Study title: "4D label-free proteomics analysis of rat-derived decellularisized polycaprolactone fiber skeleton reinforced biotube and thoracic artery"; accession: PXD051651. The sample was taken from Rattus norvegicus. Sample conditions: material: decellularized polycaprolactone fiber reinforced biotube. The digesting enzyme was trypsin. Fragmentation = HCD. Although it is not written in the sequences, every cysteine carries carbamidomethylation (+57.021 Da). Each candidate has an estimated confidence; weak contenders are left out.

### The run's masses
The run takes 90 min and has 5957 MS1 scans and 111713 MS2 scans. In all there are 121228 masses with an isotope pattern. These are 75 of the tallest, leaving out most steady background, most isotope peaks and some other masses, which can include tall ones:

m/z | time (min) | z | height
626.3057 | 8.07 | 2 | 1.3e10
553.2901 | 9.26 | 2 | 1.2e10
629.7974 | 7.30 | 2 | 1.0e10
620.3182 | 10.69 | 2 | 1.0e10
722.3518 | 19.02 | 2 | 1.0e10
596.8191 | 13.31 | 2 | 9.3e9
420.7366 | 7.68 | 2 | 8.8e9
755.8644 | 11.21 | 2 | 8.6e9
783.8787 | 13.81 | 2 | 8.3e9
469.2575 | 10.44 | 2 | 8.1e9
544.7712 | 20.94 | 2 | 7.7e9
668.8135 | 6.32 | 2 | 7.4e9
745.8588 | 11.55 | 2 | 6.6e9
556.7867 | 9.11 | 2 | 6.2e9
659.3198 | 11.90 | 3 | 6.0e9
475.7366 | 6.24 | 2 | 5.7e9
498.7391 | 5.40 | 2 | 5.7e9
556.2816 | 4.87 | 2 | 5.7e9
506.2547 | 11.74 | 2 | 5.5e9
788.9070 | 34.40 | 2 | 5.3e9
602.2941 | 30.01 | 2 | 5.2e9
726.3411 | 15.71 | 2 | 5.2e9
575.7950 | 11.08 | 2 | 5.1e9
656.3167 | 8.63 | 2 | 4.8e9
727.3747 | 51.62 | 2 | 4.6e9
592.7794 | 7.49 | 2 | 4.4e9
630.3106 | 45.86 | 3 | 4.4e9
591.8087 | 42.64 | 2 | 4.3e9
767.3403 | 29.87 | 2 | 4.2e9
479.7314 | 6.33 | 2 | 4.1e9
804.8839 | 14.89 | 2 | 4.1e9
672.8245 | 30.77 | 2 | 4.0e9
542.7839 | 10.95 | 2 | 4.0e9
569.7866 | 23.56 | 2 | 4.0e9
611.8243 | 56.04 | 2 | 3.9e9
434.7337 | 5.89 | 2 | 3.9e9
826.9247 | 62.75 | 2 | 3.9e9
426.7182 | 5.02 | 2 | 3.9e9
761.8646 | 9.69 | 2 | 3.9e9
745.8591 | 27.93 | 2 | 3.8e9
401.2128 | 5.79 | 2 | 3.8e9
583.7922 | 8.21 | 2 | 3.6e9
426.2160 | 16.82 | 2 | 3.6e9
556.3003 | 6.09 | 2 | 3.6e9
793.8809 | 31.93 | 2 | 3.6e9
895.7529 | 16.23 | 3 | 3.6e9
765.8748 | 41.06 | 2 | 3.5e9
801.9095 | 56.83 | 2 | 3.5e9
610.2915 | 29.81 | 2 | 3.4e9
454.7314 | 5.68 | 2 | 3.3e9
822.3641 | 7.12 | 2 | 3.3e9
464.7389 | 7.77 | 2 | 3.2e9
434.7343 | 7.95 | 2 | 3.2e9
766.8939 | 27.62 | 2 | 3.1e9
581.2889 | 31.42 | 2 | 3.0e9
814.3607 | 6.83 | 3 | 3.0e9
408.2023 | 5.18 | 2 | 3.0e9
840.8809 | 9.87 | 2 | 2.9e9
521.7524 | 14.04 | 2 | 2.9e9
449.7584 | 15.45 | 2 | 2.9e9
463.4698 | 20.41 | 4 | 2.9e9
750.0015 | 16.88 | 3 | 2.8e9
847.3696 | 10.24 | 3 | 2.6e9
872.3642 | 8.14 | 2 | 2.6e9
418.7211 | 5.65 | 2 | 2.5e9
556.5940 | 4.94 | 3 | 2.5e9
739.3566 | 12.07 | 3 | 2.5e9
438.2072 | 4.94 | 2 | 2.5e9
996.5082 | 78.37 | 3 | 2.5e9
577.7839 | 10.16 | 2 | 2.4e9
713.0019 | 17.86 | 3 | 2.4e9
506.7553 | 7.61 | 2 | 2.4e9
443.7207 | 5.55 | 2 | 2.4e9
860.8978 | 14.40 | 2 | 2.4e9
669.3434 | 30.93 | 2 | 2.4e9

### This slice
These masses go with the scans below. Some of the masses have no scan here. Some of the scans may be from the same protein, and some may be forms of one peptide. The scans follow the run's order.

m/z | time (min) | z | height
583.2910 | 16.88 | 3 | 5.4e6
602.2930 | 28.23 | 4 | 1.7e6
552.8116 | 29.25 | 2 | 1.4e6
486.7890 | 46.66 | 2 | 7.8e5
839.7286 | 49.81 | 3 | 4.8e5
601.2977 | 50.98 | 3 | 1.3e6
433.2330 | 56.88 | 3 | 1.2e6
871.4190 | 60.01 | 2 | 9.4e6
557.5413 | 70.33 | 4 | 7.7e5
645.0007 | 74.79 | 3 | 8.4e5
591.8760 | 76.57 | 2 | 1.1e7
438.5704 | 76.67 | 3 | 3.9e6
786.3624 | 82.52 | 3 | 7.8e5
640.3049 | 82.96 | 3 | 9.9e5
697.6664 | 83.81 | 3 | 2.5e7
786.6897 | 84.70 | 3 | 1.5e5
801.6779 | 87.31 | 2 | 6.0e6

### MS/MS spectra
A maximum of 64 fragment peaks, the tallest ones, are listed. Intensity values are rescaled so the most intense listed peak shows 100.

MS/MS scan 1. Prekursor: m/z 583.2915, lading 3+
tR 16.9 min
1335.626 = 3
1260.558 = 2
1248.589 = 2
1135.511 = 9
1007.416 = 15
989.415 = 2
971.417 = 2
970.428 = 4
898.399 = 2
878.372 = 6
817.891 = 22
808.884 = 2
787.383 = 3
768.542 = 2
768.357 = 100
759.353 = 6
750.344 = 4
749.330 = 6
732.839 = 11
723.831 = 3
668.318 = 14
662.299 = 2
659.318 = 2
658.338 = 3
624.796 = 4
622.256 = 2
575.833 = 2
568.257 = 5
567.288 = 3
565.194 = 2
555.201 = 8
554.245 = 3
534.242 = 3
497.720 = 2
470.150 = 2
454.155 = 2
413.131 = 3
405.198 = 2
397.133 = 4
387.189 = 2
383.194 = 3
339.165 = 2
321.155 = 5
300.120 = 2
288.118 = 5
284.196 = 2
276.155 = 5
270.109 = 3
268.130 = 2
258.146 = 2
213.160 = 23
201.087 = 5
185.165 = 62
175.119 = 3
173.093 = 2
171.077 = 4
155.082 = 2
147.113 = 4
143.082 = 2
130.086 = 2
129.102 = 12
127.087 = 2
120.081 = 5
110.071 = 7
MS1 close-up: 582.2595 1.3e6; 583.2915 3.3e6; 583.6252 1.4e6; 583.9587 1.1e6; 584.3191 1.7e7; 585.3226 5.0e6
Best hit: LVAESLKEESQEEEK, probability 0.99
From: Anoctamin (Ano10, A0ABK0LE79)
Fragment ions: 768.357: y13(2+); 185.165: a2; 213.160: b2; 817.891: y14(2+); 1007.416: y8; 668.318: y11(2+); 129.102: y1-H2O; 732.839: y12(2+); 1135.511: y9; 759.353: y13-H2O(2+); 749.330: y6; 878.372: y7; 568.257: y9(2+); 288.118: int. AES; 276.155: y2; 201.087: int. AE; 147.113: y1; 624.796: y10(2+); 534.242: y4; 270.109: int. AES-H2O; 723.831: y12-H2O(2+); 1335.626: y11; 258.146: y2-H2O; 405.198: y3; 130.086: y1-NH3; 284.196: b3; 387.189: y3-H2O; 989.415: y8-H2O; 173.093: int. AE-CO; 662.299: y5; 808.884: y14-H2O(2+); 1248.589: y10; 659.318: y11-H2O(2+)

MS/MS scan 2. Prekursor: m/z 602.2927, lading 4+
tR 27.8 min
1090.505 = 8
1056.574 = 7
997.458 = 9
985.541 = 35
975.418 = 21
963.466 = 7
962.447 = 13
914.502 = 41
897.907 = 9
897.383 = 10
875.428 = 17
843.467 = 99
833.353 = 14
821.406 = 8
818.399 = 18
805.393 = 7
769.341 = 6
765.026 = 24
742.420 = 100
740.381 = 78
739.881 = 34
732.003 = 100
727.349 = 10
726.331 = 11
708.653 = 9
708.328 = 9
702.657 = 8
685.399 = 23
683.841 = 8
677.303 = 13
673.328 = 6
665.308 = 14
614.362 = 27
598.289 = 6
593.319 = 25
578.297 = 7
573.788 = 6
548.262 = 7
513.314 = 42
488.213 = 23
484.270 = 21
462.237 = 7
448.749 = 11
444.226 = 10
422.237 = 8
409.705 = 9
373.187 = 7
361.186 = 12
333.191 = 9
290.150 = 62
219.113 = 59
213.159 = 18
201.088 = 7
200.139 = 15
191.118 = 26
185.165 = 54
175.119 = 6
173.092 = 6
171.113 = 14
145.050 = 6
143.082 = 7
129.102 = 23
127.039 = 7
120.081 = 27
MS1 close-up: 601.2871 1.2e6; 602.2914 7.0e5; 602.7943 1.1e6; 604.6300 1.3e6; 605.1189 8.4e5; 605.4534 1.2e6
Against scan 1, this peptide measures about 658.29 Da heavier. Recurring here: that scan's b2. Shifted by that mass, divided by the ion's charge: that scan's y1 to 805.393 (y7 here), y11(2+) to 997.458 (y17(2+) here).
Best hit: LVAESLKEESQEEEKEAAACR, probability 0.90
From: Anoctamin (Ano10, A0ABK0LE79)
Fragment ions: 732.003: y19(3+); 185.165: a2; 765.026: y20(3+); 213.159: b2; 833.353: y14(2+); 665.308: y17(3+); 677.303: y6; 708.328: y18(3+); 997.458: y17(2+); 548.262: y5; 805.393: y7; 175.119: y1
Probable co-eluting peptide: FAAATGATPIAGR [z=2] - 219.113: b2; 290.150: b3; 361.186: b4; 462.237: b5; 513.314: y5; 614.362: y6; 685.399: y7; 742.420: y8; 843.467: y9; 914.502: y10; 985.541: y11; 1056.574: y12

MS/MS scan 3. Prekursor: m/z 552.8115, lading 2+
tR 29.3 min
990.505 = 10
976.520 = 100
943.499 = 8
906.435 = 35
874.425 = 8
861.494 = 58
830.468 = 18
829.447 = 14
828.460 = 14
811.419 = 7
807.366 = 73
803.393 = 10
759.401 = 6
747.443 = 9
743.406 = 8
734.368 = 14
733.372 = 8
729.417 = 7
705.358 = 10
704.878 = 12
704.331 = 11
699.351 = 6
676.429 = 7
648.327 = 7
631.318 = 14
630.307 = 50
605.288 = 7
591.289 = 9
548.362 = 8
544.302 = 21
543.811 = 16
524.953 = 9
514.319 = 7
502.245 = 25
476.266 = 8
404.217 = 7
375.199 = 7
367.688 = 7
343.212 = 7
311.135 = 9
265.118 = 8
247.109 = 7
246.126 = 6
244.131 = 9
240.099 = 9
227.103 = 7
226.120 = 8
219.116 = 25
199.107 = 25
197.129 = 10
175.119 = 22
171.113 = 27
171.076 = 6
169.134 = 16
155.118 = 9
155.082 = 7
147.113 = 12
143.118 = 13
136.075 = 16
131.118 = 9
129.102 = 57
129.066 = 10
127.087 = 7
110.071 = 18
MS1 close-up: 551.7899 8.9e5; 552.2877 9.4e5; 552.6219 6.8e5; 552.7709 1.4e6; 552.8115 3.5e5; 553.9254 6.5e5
Best hit: KDGGAQLLFR, probability 0.99
From: Anoctamin (Ano10, A0ABK0LE79)
Fragment ions: 976.520: y9; 861.494: y8; 175.119: y1; 544.302: precursor-NH3(2+); 543.811: precursor-H2O(2+); 747.443: y6; 244.131: b2; 226.120: b2-H2O; 548.362: y4; 227.103: b2-NH3

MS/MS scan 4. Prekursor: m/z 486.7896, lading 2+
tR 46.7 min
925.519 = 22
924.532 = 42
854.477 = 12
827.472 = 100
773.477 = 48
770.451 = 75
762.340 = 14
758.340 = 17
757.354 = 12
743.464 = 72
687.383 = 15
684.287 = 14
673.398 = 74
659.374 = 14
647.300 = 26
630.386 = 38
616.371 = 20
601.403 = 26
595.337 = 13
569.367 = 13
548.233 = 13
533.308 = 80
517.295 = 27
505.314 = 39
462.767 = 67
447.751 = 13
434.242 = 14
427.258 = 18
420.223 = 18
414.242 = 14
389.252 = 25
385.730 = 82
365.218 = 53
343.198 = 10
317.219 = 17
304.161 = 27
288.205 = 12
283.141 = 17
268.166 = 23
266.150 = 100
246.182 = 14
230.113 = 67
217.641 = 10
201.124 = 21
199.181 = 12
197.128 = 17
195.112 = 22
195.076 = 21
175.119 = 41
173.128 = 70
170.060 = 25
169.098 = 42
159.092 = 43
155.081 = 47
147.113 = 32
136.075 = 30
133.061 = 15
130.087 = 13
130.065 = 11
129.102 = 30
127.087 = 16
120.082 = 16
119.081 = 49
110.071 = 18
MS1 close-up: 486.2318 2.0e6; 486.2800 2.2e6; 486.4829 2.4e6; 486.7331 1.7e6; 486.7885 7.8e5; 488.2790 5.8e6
Best hit: TQLLAELGK, probability 0.90
From: Spectrin alpha chain, erythrocytic 1 (Spta1, D4A678)
Fragment ions: 743.464: y7; 230.113: b2; 630.386: y6; 147.113: y1; 129.102: y1-H2O; 517.295: y5; 427.258: y8-H2O(2+); 317.219: y3; 130.087: y1-NH3; 343.198: b3

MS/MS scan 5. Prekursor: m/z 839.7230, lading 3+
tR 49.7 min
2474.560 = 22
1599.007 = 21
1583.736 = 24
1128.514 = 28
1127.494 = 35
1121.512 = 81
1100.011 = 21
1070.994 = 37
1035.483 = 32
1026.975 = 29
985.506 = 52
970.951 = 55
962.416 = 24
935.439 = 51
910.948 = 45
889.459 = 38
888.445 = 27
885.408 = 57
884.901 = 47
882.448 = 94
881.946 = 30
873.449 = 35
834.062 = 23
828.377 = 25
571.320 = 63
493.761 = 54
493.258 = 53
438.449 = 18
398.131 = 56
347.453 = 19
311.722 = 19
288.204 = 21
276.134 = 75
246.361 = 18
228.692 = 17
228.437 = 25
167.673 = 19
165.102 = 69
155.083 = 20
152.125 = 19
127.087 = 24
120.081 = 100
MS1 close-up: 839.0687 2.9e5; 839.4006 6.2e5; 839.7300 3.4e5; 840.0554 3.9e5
Best hit: FQTAEATGQDLLDGNHEASDEIR, probability 0.90
From: Spectrin alpha chain, erythrocytic 1 (Spta1, D4A678)
Fragment ions: 120.081: imm F; 1121.512: y21(2+); 276.134: b2; 885.408: y16(2+) iso1; 970.951: y18(2+); 935.439: y17(2+); 884.901: y16(2+); 1070.994: y20(2+); 1127.494: y10; 1035.483: y19(2+); 1026.975: y19-NH3(2+); 1583.736: y14; 834.062: precursor-NH3(3+); 288.204: y2

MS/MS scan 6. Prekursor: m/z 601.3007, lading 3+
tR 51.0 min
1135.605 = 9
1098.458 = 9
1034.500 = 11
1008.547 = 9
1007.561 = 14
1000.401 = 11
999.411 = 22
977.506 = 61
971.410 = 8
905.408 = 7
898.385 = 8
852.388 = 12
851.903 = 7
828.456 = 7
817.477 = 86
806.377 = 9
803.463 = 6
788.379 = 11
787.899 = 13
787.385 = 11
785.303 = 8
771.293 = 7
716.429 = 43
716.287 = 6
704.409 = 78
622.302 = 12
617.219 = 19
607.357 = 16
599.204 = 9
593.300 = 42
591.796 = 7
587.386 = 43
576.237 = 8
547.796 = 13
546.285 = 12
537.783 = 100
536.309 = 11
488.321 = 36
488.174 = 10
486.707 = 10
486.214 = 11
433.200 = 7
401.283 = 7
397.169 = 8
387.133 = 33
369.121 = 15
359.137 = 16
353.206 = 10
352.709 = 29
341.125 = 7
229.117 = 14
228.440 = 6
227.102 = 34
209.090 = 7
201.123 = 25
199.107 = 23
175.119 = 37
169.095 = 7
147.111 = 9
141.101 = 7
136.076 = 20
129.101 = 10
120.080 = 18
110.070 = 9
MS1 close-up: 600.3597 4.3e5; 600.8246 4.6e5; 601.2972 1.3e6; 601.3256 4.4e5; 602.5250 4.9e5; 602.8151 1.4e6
Best hit: VEADDHQGFVPAVYVR, probability 0.99
From: Spectrin alpha chain, erythrocytic 1 (Spta1, D4A678)
Fragment ions: 704.409: y6; 175.119: y1; 352.709: y6(2+); 201.123: a2; 999.411: b9; 136.076: imm Y; 120.080: imm F; 607.357: y5; 229.117: b2; 1007.561: y9; 536.309: y4; 787.385: y14(2+); 110.070: imm H; 1098.458: b10; 1135.605: y10; 971.410: a9; 397.169: b4-H2O; 851.903: y15(2+); 803.463: y7

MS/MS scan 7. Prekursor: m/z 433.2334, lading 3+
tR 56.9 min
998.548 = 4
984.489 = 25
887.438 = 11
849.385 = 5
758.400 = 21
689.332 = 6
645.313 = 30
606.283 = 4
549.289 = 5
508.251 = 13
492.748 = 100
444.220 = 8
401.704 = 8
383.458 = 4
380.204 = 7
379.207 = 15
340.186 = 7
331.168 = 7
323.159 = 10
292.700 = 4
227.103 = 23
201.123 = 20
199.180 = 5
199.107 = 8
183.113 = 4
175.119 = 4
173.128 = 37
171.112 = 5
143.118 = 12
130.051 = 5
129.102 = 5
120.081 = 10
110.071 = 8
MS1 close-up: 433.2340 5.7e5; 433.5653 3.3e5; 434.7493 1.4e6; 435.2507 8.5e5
Best hit: LSLPEIHEGFR, probability 0.99
From: Serpin family A member 4 (Serpina4, A0ABK0LIE8)
Fragment ions: 492.748: y8(2+); 173.128: a2; 645.313: y5; 984.489: y8; 227.103: int. PE; 758.400: y6; 201.123: b2; 379.207: y3; 508.251: y4; 887.438: y7; 120.081: imm F; 323.159: y5(2+); 444.220: y7(2+); 110.071: imm H; 199.107: int. PE-CO; 340.186: int. LPE; 549.289: y9(2+); 175.119: y1; 606.283: int. PEIHE; 183.113: b2-H2O

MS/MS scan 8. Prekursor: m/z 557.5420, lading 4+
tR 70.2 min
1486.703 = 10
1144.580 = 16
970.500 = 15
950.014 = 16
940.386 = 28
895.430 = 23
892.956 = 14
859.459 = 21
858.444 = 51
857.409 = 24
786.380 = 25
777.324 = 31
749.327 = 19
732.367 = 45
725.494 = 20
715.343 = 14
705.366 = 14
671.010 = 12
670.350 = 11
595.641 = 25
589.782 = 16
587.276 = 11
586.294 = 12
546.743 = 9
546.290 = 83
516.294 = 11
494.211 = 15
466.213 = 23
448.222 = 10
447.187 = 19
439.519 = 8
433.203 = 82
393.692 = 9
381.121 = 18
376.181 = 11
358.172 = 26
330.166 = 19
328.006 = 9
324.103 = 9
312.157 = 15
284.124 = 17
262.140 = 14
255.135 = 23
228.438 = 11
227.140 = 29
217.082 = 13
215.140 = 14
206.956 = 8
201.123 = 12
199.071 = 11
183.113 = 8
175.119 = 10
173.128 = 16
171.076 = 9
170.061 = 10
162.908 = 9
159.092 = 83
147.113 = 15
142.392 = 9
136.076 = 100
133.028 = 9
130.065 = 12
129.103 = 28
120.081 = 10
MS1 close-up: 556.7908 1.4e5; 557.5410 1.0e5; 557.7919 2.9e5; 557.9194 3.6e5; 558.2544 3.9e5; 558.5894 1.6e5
Best hit: LSEITDLKDELLAAEHSQSK, probability 0.99
From: Spectrin alpha chain, erythrocytic 1 (Spta1, D4A678)
Fragment ions: 129.103: y1-H2O; 358.172: y6(2+); 595.641: y16(3+); 786.380: y7; 857.409: y8; 330.166: b3; 173.128: a2; 1144.580: b10; 312.157: b3-H2O; 970.500: y9; 147.113: y1; 705.366: y19(3+); 892.956: y16(2+); 715.343: y6; 201.123: b2; 586.294: y5; 393.692: y7(2+); 183.113: b2-H2O
Probable co-eluting peptide: YCGLPGEYWLGNDK [z=3] - 262.140: y2; 324.103: b2; 376.181: y3; 381.121: b3; 433.203: y4; 494.211: b4; 546.290: y5; 732.367: y6; 777.324: b7; 895.430: y7; 940.386: b8

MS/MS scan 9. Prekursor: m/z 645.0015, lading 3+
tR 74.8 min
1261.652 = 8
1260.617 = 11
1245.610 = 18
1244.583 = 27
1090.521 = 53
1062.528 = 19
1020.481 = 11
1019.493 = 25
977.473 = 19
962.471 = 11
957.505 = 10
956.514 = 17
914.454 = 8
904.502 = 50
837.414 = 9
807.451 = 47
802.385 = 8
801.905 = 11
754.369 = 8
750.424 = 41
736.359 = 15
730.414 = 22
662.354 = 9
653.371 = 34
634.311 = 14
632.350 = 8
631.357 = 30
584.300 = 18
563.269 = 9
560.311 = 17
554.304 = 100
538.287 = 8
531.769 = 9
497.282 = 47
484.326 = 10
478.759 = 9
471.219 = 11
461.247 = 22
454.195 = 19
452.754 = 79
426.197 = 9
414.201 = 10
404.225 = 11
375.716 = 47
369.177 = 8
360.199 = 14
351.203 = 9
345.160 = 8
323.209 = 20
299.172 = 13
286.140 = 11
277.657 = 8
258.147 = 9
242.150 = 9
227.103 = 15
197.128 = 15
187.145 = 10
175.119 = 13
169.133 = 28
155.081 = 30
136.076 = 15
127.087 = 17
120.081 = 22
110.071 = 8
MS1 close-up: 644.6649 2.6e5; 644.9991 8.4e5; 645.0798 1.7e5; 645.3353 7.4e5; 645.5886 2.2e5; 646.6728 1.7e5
Best hit: FVSCLLEQPEVAVTGAGR, probability 0.90
From: Rab3 GTPase-activating protein catalytic subunit (Fragments) (Rab3gap1, P69735)
Fragment ions: 631.357: y7; 120.081: imm F; 730.414: y8; 461.247: y5; 977.473: b8; 560.311: y6; 956.514: y10; 360.199: y4; 175.119: y1; 478.759: y10(2+)

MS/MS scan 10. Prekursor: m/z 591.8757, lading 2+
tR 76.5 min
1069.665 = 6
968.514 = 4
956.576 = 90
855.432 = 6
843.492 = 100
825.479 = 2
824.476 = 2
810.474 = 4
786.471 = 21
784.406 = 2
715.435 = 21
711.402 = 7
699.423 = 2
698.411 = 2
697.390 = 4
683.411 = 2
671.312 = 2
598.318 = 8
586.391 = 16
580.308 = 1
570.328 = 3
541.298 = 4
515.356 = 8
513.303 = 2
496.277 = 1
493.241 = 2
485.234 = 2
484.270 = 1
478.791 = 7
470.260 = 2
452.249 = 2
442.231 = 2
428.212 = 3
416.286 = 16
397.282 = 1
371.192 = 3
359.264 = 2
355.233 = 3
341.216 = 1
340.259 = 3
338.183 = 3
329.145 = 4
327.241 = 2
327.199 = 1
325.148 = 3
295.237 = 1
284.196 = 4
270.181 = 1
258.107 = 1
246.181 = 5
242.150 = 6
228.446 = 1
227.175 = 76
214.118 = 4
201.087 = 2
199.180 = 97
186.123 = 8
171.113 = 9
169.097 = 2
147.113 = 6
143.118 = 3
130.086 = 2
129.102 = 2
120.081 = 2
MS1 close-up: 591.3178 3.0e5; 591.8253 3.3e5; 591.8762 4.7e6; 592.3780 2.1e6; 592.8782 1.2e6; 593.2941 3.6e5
Best hit: LLLGAEAVGLVK, probability 0.99
From: Anoctamin (Ano10, A0ABK0LE79)
Fragment ions: 843.492: y9; 199.180: a2; 956.576: y10; 227.175: b2; 715.435: y7; 786.471: y8; 416.286: y4; 586.391: y6; 171.113: int. LG; 515.356: y5; 478.791: y10(2+); 1069.665: y11; 147.113: y1; 242.150: int. LGA; 246.181: y2; 329.145: int. GAEA; 284.196: int. LLG; 355.233: int. LLGA; 371.192: int. LGAE; 143.118: int. LG-CO; 340.259: b3; 129.102: y1-H2O; 359.264: y3; 201.087: int. AE; 825.479: y9-H2O; 698.411: y7-NH3; 130.086: y1-NH3; 258.107: int. GAE; 397.282: b4; 341.216: int. AVGL; 270.181: int. VGL

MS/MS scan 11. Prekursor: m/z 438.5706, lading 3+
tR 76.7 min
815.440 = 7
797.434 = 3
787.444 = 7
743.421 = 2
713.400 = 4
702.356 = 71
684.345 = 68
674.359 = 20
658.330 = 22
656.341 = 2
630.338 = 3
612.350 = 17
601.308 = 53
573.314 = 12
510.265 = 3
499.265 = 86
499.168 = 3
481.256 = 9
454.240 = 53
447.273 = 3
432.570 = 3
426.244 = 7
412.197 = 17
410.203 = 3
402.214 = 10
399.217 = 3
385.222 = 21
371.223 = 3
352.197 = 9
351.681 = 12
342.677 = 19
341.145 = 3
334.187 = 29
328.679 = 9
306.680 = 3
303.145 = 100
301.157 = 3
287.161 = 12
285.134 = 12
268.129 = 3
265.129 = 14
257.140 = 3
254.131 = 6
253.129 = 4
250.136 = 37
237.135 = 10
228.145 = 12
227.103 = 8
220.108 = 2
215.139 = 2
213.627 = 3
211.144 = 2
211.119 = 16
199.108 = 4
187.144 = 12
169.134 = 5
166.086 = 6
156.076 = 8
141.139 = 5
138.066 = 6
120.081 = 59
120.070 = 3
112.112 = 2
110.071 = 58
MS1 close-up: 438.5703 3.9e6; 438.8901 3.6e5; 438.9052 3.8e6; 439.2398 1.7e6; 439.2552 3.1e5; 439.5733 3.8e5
Best hit: ARPEFTLPVHF, probability 0.99
From: Glycogen phosphorylase, muscle form (Pygm, P09812)
Fragment ions: 303.145: y2; 499.265: y4; 702.356: b6; 684.345: b6-H2O; 120.081: imm F; 110.071: imm H; 454.240: b4; 601.308: b5; 250.136: y4(2+); 334.187: int. PVH; 674.359: a6; 342.677: b6-H2O(2+); 612.350: y5; 211.119: b2-NH3; 573.314: a5; 187.144: int. TL-CO; 228.145: b2; 285.134: y2-H2O; 351.681: b6(2+); 237.135: int. VH; 402.214: y3; 481.256: y4-H2O; 227.103: int. PE; 815.440: b7; 426.244: a4; 787.444: a7; 166.086: y1; 199.108: int. PE-CO; 713.400: y6; 306.680: y5(2+); 447.273: int. LPVH; 399.217: b7-H2O(2+); 301.157: b5(2+); 432.570: precursor-H2O(3+); 797.434: b7-H2O; 211.144: int. LP; 215.139: int. TL

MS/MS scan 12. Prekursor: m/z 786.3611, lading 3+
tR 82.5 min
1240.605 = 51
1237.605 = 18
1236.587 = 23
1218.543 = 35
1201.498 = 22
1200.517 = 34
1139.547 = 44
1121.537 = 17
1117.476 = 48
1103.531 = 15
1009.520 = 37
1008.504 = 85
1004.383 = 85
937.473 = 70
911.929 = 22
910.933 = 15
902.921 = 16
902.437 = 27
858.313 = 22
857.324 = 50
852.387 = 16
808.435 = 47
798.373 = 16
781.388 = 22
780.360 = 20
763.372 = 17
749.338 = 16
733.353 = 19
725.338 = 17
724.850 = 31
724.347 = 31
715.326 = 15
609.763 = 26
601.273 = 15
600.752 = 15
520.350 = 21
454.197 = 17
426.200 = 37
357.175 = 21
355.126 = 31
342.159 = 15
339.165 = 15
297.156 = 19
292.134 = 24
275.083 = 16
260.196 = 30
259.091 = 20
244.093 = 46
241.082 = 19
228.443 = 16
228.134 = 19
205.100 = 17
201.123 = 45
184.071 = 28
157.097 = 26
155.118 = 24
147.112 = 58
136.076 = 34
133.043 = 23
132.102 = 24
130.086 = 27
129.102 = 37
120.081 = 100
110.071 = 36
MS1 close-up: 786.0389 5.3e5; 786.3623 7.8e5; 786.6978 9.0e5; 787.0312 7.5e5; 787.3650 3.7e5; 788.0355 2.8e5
Best hit: GFHGNNDDFLTMAECQFIIK, probability 0.99
From: Anoctamin (Ano10, A0ABK0LE79)
Fragment ions: 120.081: imm F; 1004.383: b9; 1008.504: y8; 937.473: y7; 147.112: y1; 1240.605: y10; 857.324: b8; 1117.476: b10; 808.435: y6; 1139.547: y9; 129.102: y1-H2O; 110.071: imm H; 1200.517: b11-H2O; 260.196: y2; 130.086: y1-NH3; 609.763: b11(2+); 133.043: imm C(cam); 1201.498: b11-NH3; 520.350: y4; 780.360: precursor-H2O(3+); 1121.537: y9-H2O; 205.100: b2; 600.752: b11-H2O(2+); 342.159: b3

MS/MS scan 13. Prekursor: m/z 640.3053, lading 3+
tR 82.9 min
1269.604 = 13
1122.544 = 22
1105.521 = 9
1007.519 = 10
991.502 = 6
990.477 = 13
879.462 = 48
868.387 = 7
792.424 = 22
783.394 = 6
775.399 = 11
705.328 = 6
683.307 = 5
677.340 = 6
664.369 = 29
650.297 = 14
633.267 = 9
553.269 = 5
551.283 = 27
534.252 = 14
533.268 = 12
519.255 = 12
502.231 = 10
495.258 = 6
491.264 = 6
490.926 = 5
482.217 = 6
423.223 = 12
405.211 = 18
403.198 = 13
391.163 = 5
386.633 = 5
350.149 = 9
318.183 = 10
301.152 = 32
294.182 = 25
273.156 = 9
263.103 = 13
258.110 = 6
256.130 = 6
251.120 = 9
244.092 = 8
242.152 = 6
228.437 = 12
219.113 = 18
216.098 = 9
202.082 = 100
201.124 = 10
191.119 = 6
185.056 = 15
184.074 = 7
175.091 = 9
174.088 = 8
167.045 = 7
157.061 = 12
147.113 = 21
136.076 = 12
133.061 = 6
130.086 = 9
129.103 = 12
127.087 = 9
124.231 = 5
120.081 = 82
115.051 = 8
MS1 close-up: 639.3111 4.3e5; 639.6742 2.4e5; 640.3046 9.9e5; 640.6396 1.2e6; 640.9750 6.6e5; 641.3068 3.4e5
Best hit: SNVFAMFDQSQIQEFK, probability 0.99
From: Myosin regulatory light chain RLC-A (Rlc-a, P13832) (or a close relative)
Fragment ions: 202.082: b2; 120.081: imm F; 879.462: y7; 301.152: b3; 664.369: y5; 551.283: y4; 294.182: y2; 792.424: y6; 1122.544: y9; 147.113: y1; 405.211: y3-H2O; 219.113: int. FA; 185.056: b2-NH3; 534.252: y4-NH3; 650.297: b6; 1269.604: y10; 263.103: int. FD; 423.223: y3; 519.255: b5; 129.103: y1-H2O; 533.268: y4-H2O; 775.399: y6-NH3; 318.183: int. VFA; 502.231: b5-NH3; 1007.519: y8; 216.098: int. QS; 130.086: y1-NH3; 633.267: b6-NH3; 1105.521: y9-NH3; 273.156: a3; 174.088: a2; 244.092: int. DQ; 184.074: b2-H2O; 242.152: int. QI; 495.258: y8-H2O(2+); 191.119: int. FA-CO; 491.264: a5; 258.110: int. QE; 391.163: int. FDQ

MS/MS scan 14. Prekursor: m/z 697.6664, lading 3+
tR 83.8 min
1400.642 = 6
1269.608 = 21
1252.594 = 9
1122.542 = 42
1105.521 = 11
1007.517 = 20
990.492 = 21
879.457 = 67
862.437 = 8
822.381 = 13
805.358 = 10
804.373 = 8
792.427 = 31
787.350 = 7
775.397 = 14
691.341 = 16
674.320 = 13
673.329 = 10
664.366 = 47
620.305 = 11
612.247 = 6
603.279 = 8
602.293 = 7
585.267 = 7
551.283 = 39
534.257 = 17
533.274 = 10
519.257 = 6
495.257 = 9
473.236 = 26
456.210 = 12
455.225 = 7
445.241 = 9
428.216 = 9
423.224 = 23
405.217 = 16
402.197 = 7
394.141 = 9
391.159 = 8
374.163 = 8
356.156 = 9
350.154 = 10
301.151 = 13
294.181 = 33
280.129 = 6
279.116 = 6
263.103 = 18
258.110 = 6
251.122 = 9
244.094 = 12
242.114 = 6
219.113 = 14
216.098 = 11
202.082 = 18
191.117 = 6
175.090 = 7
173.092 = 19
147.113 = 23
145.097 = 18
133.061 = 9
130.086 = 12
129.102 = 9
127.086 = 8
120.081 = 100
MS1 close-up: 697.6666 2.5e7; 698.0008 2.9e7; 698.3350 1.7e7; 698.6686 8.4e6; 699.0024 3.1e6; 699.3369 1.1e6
Against scan 13, this peptide measures about 172.08 Da heavier. Shared peaks include that scan's y3, y4, y5, y6, y7, y8, y9 and y10. Moved by the same mass: scan 13's b2 to 374.163 (b4 here), b3 to 473.236 (b5 here), b5 to 691.341 (b7 here), b6 to 822.381 (b8 here).
Best hit: ATSNVFAMFDQSQIQEFK, probability 0.99
From: Myosin regulatory light chain RLC-A (Rlc-a, P13832) (or a close relative)
Fragment ions: 120.081: imm F; 879.457: y7; 664.366: y5; 1122.542: y9; 551.283: y4; 294.181: y2; 792.427: y6; 473.236: b5; 423.224: y3; 147.113: y1; 990.492: y8-NH3; 1269.608: y10; 1007.517: y8; 173.092: b2; 202.082: int. SN; 145.097: a2; 263.103: int. FD; 534.257: y4-NH3; 691.341: b7; 405.217: y3-H2O; 219.113: int. FA; 775.397: y6-NH3; 822.381: b8; 301.151: int. SNV; 674.320: b7-NH3; 130.086: y1-NH3; 244.094: int. DQ; 456.210: b5-NH3; 620.305: b6; 1105.521: y9-NH3; 216.098: int. QS; 805.358: b8-NH3; 533.274: y4-H2O; 673.329: b7-H2O; 350.154: int. FAM; 445.241: a5; 251.122: int. MF-CO; 394.141: int. MFD; 129.102: y1-H2O; 356.156: b4-H2O; 495.257: y8-H2O(2+); 1252.594: y10-NH3; 374.163: b4; 391.159: int. FDQ; 603.279: b6-NH3; 804.373: b8-H2O; 862.437: y7-NH3; 602.293: b6-H2O; 455.225: b5-H2O; 402.197: int. TSNV; 242.114: b3-H2O; 258.110: int. QE; 191.117: int. FA-CO; 279.116: int. MF; 1400.642: y11

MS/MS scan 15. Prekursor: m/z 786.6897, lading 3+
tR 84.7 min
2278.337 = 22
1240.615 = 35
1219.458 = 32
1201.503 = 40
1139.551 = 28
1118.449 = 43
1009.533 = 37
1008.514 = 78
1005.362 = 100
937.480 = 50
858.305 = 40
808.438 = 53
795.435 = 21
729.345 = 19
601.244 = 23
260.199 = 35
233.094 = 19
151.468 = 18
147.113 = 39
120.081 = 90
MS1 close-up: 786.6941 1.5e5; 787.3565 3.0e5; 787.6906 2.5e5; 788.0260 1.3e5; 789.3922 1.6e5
Best hit: GFHGN[+0.9840]NDDFLTMAECQFIIK, probability 0.40 or GFHGNN[+0.9840]DDFLTMAECQFIIK, probability 0.40
The fragments leave the site open.
From: Anoctamin (Ano10, A0ABK0LE79)
Fragment ions, assuming the first: 1005.362: b9; 120.081: imm F; 1008.514: y8; 808.438: y6; 937.480: y7; 1118.449: b10; 1201.503: b11-H2O; 858.305: b8; 147.113: y1; 1240.615: y10; 260.199: y2; 1139.551: y9; 601.244: b11-H2O(2+); 233.094: int. TM

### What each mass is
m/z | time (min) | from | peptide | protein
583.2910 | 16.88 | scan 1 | LVAESLKEESQEEEK | Ano10
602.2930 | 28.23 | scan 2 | LVAESLKEESQEEEKEAAACR | Ano10
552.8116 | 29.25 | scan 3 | KDGGAQLLFR | Ano10
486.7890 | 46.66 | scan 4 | TQLLAELGK | Spta1
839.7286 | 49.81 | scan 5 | FQTAEATGQDLLDGNHEASDEIR | Spta1
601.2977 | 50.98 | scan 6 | VEADDHQGFVPAVYVR | Spta1
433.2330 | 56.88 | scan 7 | LSLPEIHEGFR | Serpina4
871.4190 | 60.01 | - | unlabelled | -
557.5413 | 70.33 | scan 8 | LSEITDLKDELLAAEHSQSK | Spta1
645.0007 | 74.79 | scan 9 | FVSCLLEQPEVAVTGAGR | Rab3gap1
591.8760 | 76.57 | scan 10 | LLLGAEAVGLVK | Ano10
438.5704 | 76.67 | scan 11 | ARPEFTLPVHF | Pygm
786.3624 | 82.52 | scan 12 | GFHGNNDDFLTMAECQFIIK | Ano10
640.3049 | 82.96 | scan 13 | SNVFAMFDQSQIQEFK | Rlc-a (or a close relative)
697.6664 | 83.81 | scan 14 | ATSNVFAMFDQSQIQEFK | Rlc-a (or a close relative)
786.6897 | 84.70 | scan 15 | GFHGN[+0.9840]NDDFLTMAECQFIIK (site uncertain) | Ano10
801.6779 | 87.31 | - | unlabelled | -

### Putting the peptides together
- Scans 1, 2, 3, 10, 12 and 15: 5 peptides of Anoctamin (Ano10, A0ABK0LE79). These scans cover residues 200-209, 235-246, 266-285 and 798-818 of its 844 residues.
- Scans 4, 5, 6 and 8: 4 peptides of Spectrin alpha chain, erythrocytic 1 (Spta1, D4A678). These scans cover residues 424-446, 1015-1030, 1485-1493 and 1981-2000 of its 2415 residues.
- Scans 13 and 14: 2 peptides of Myosin regulatory light chain RLC-A (Rlc-a, P13832). These scans cover residues 18-35 of its 172 residues. Each could also come from a close relative.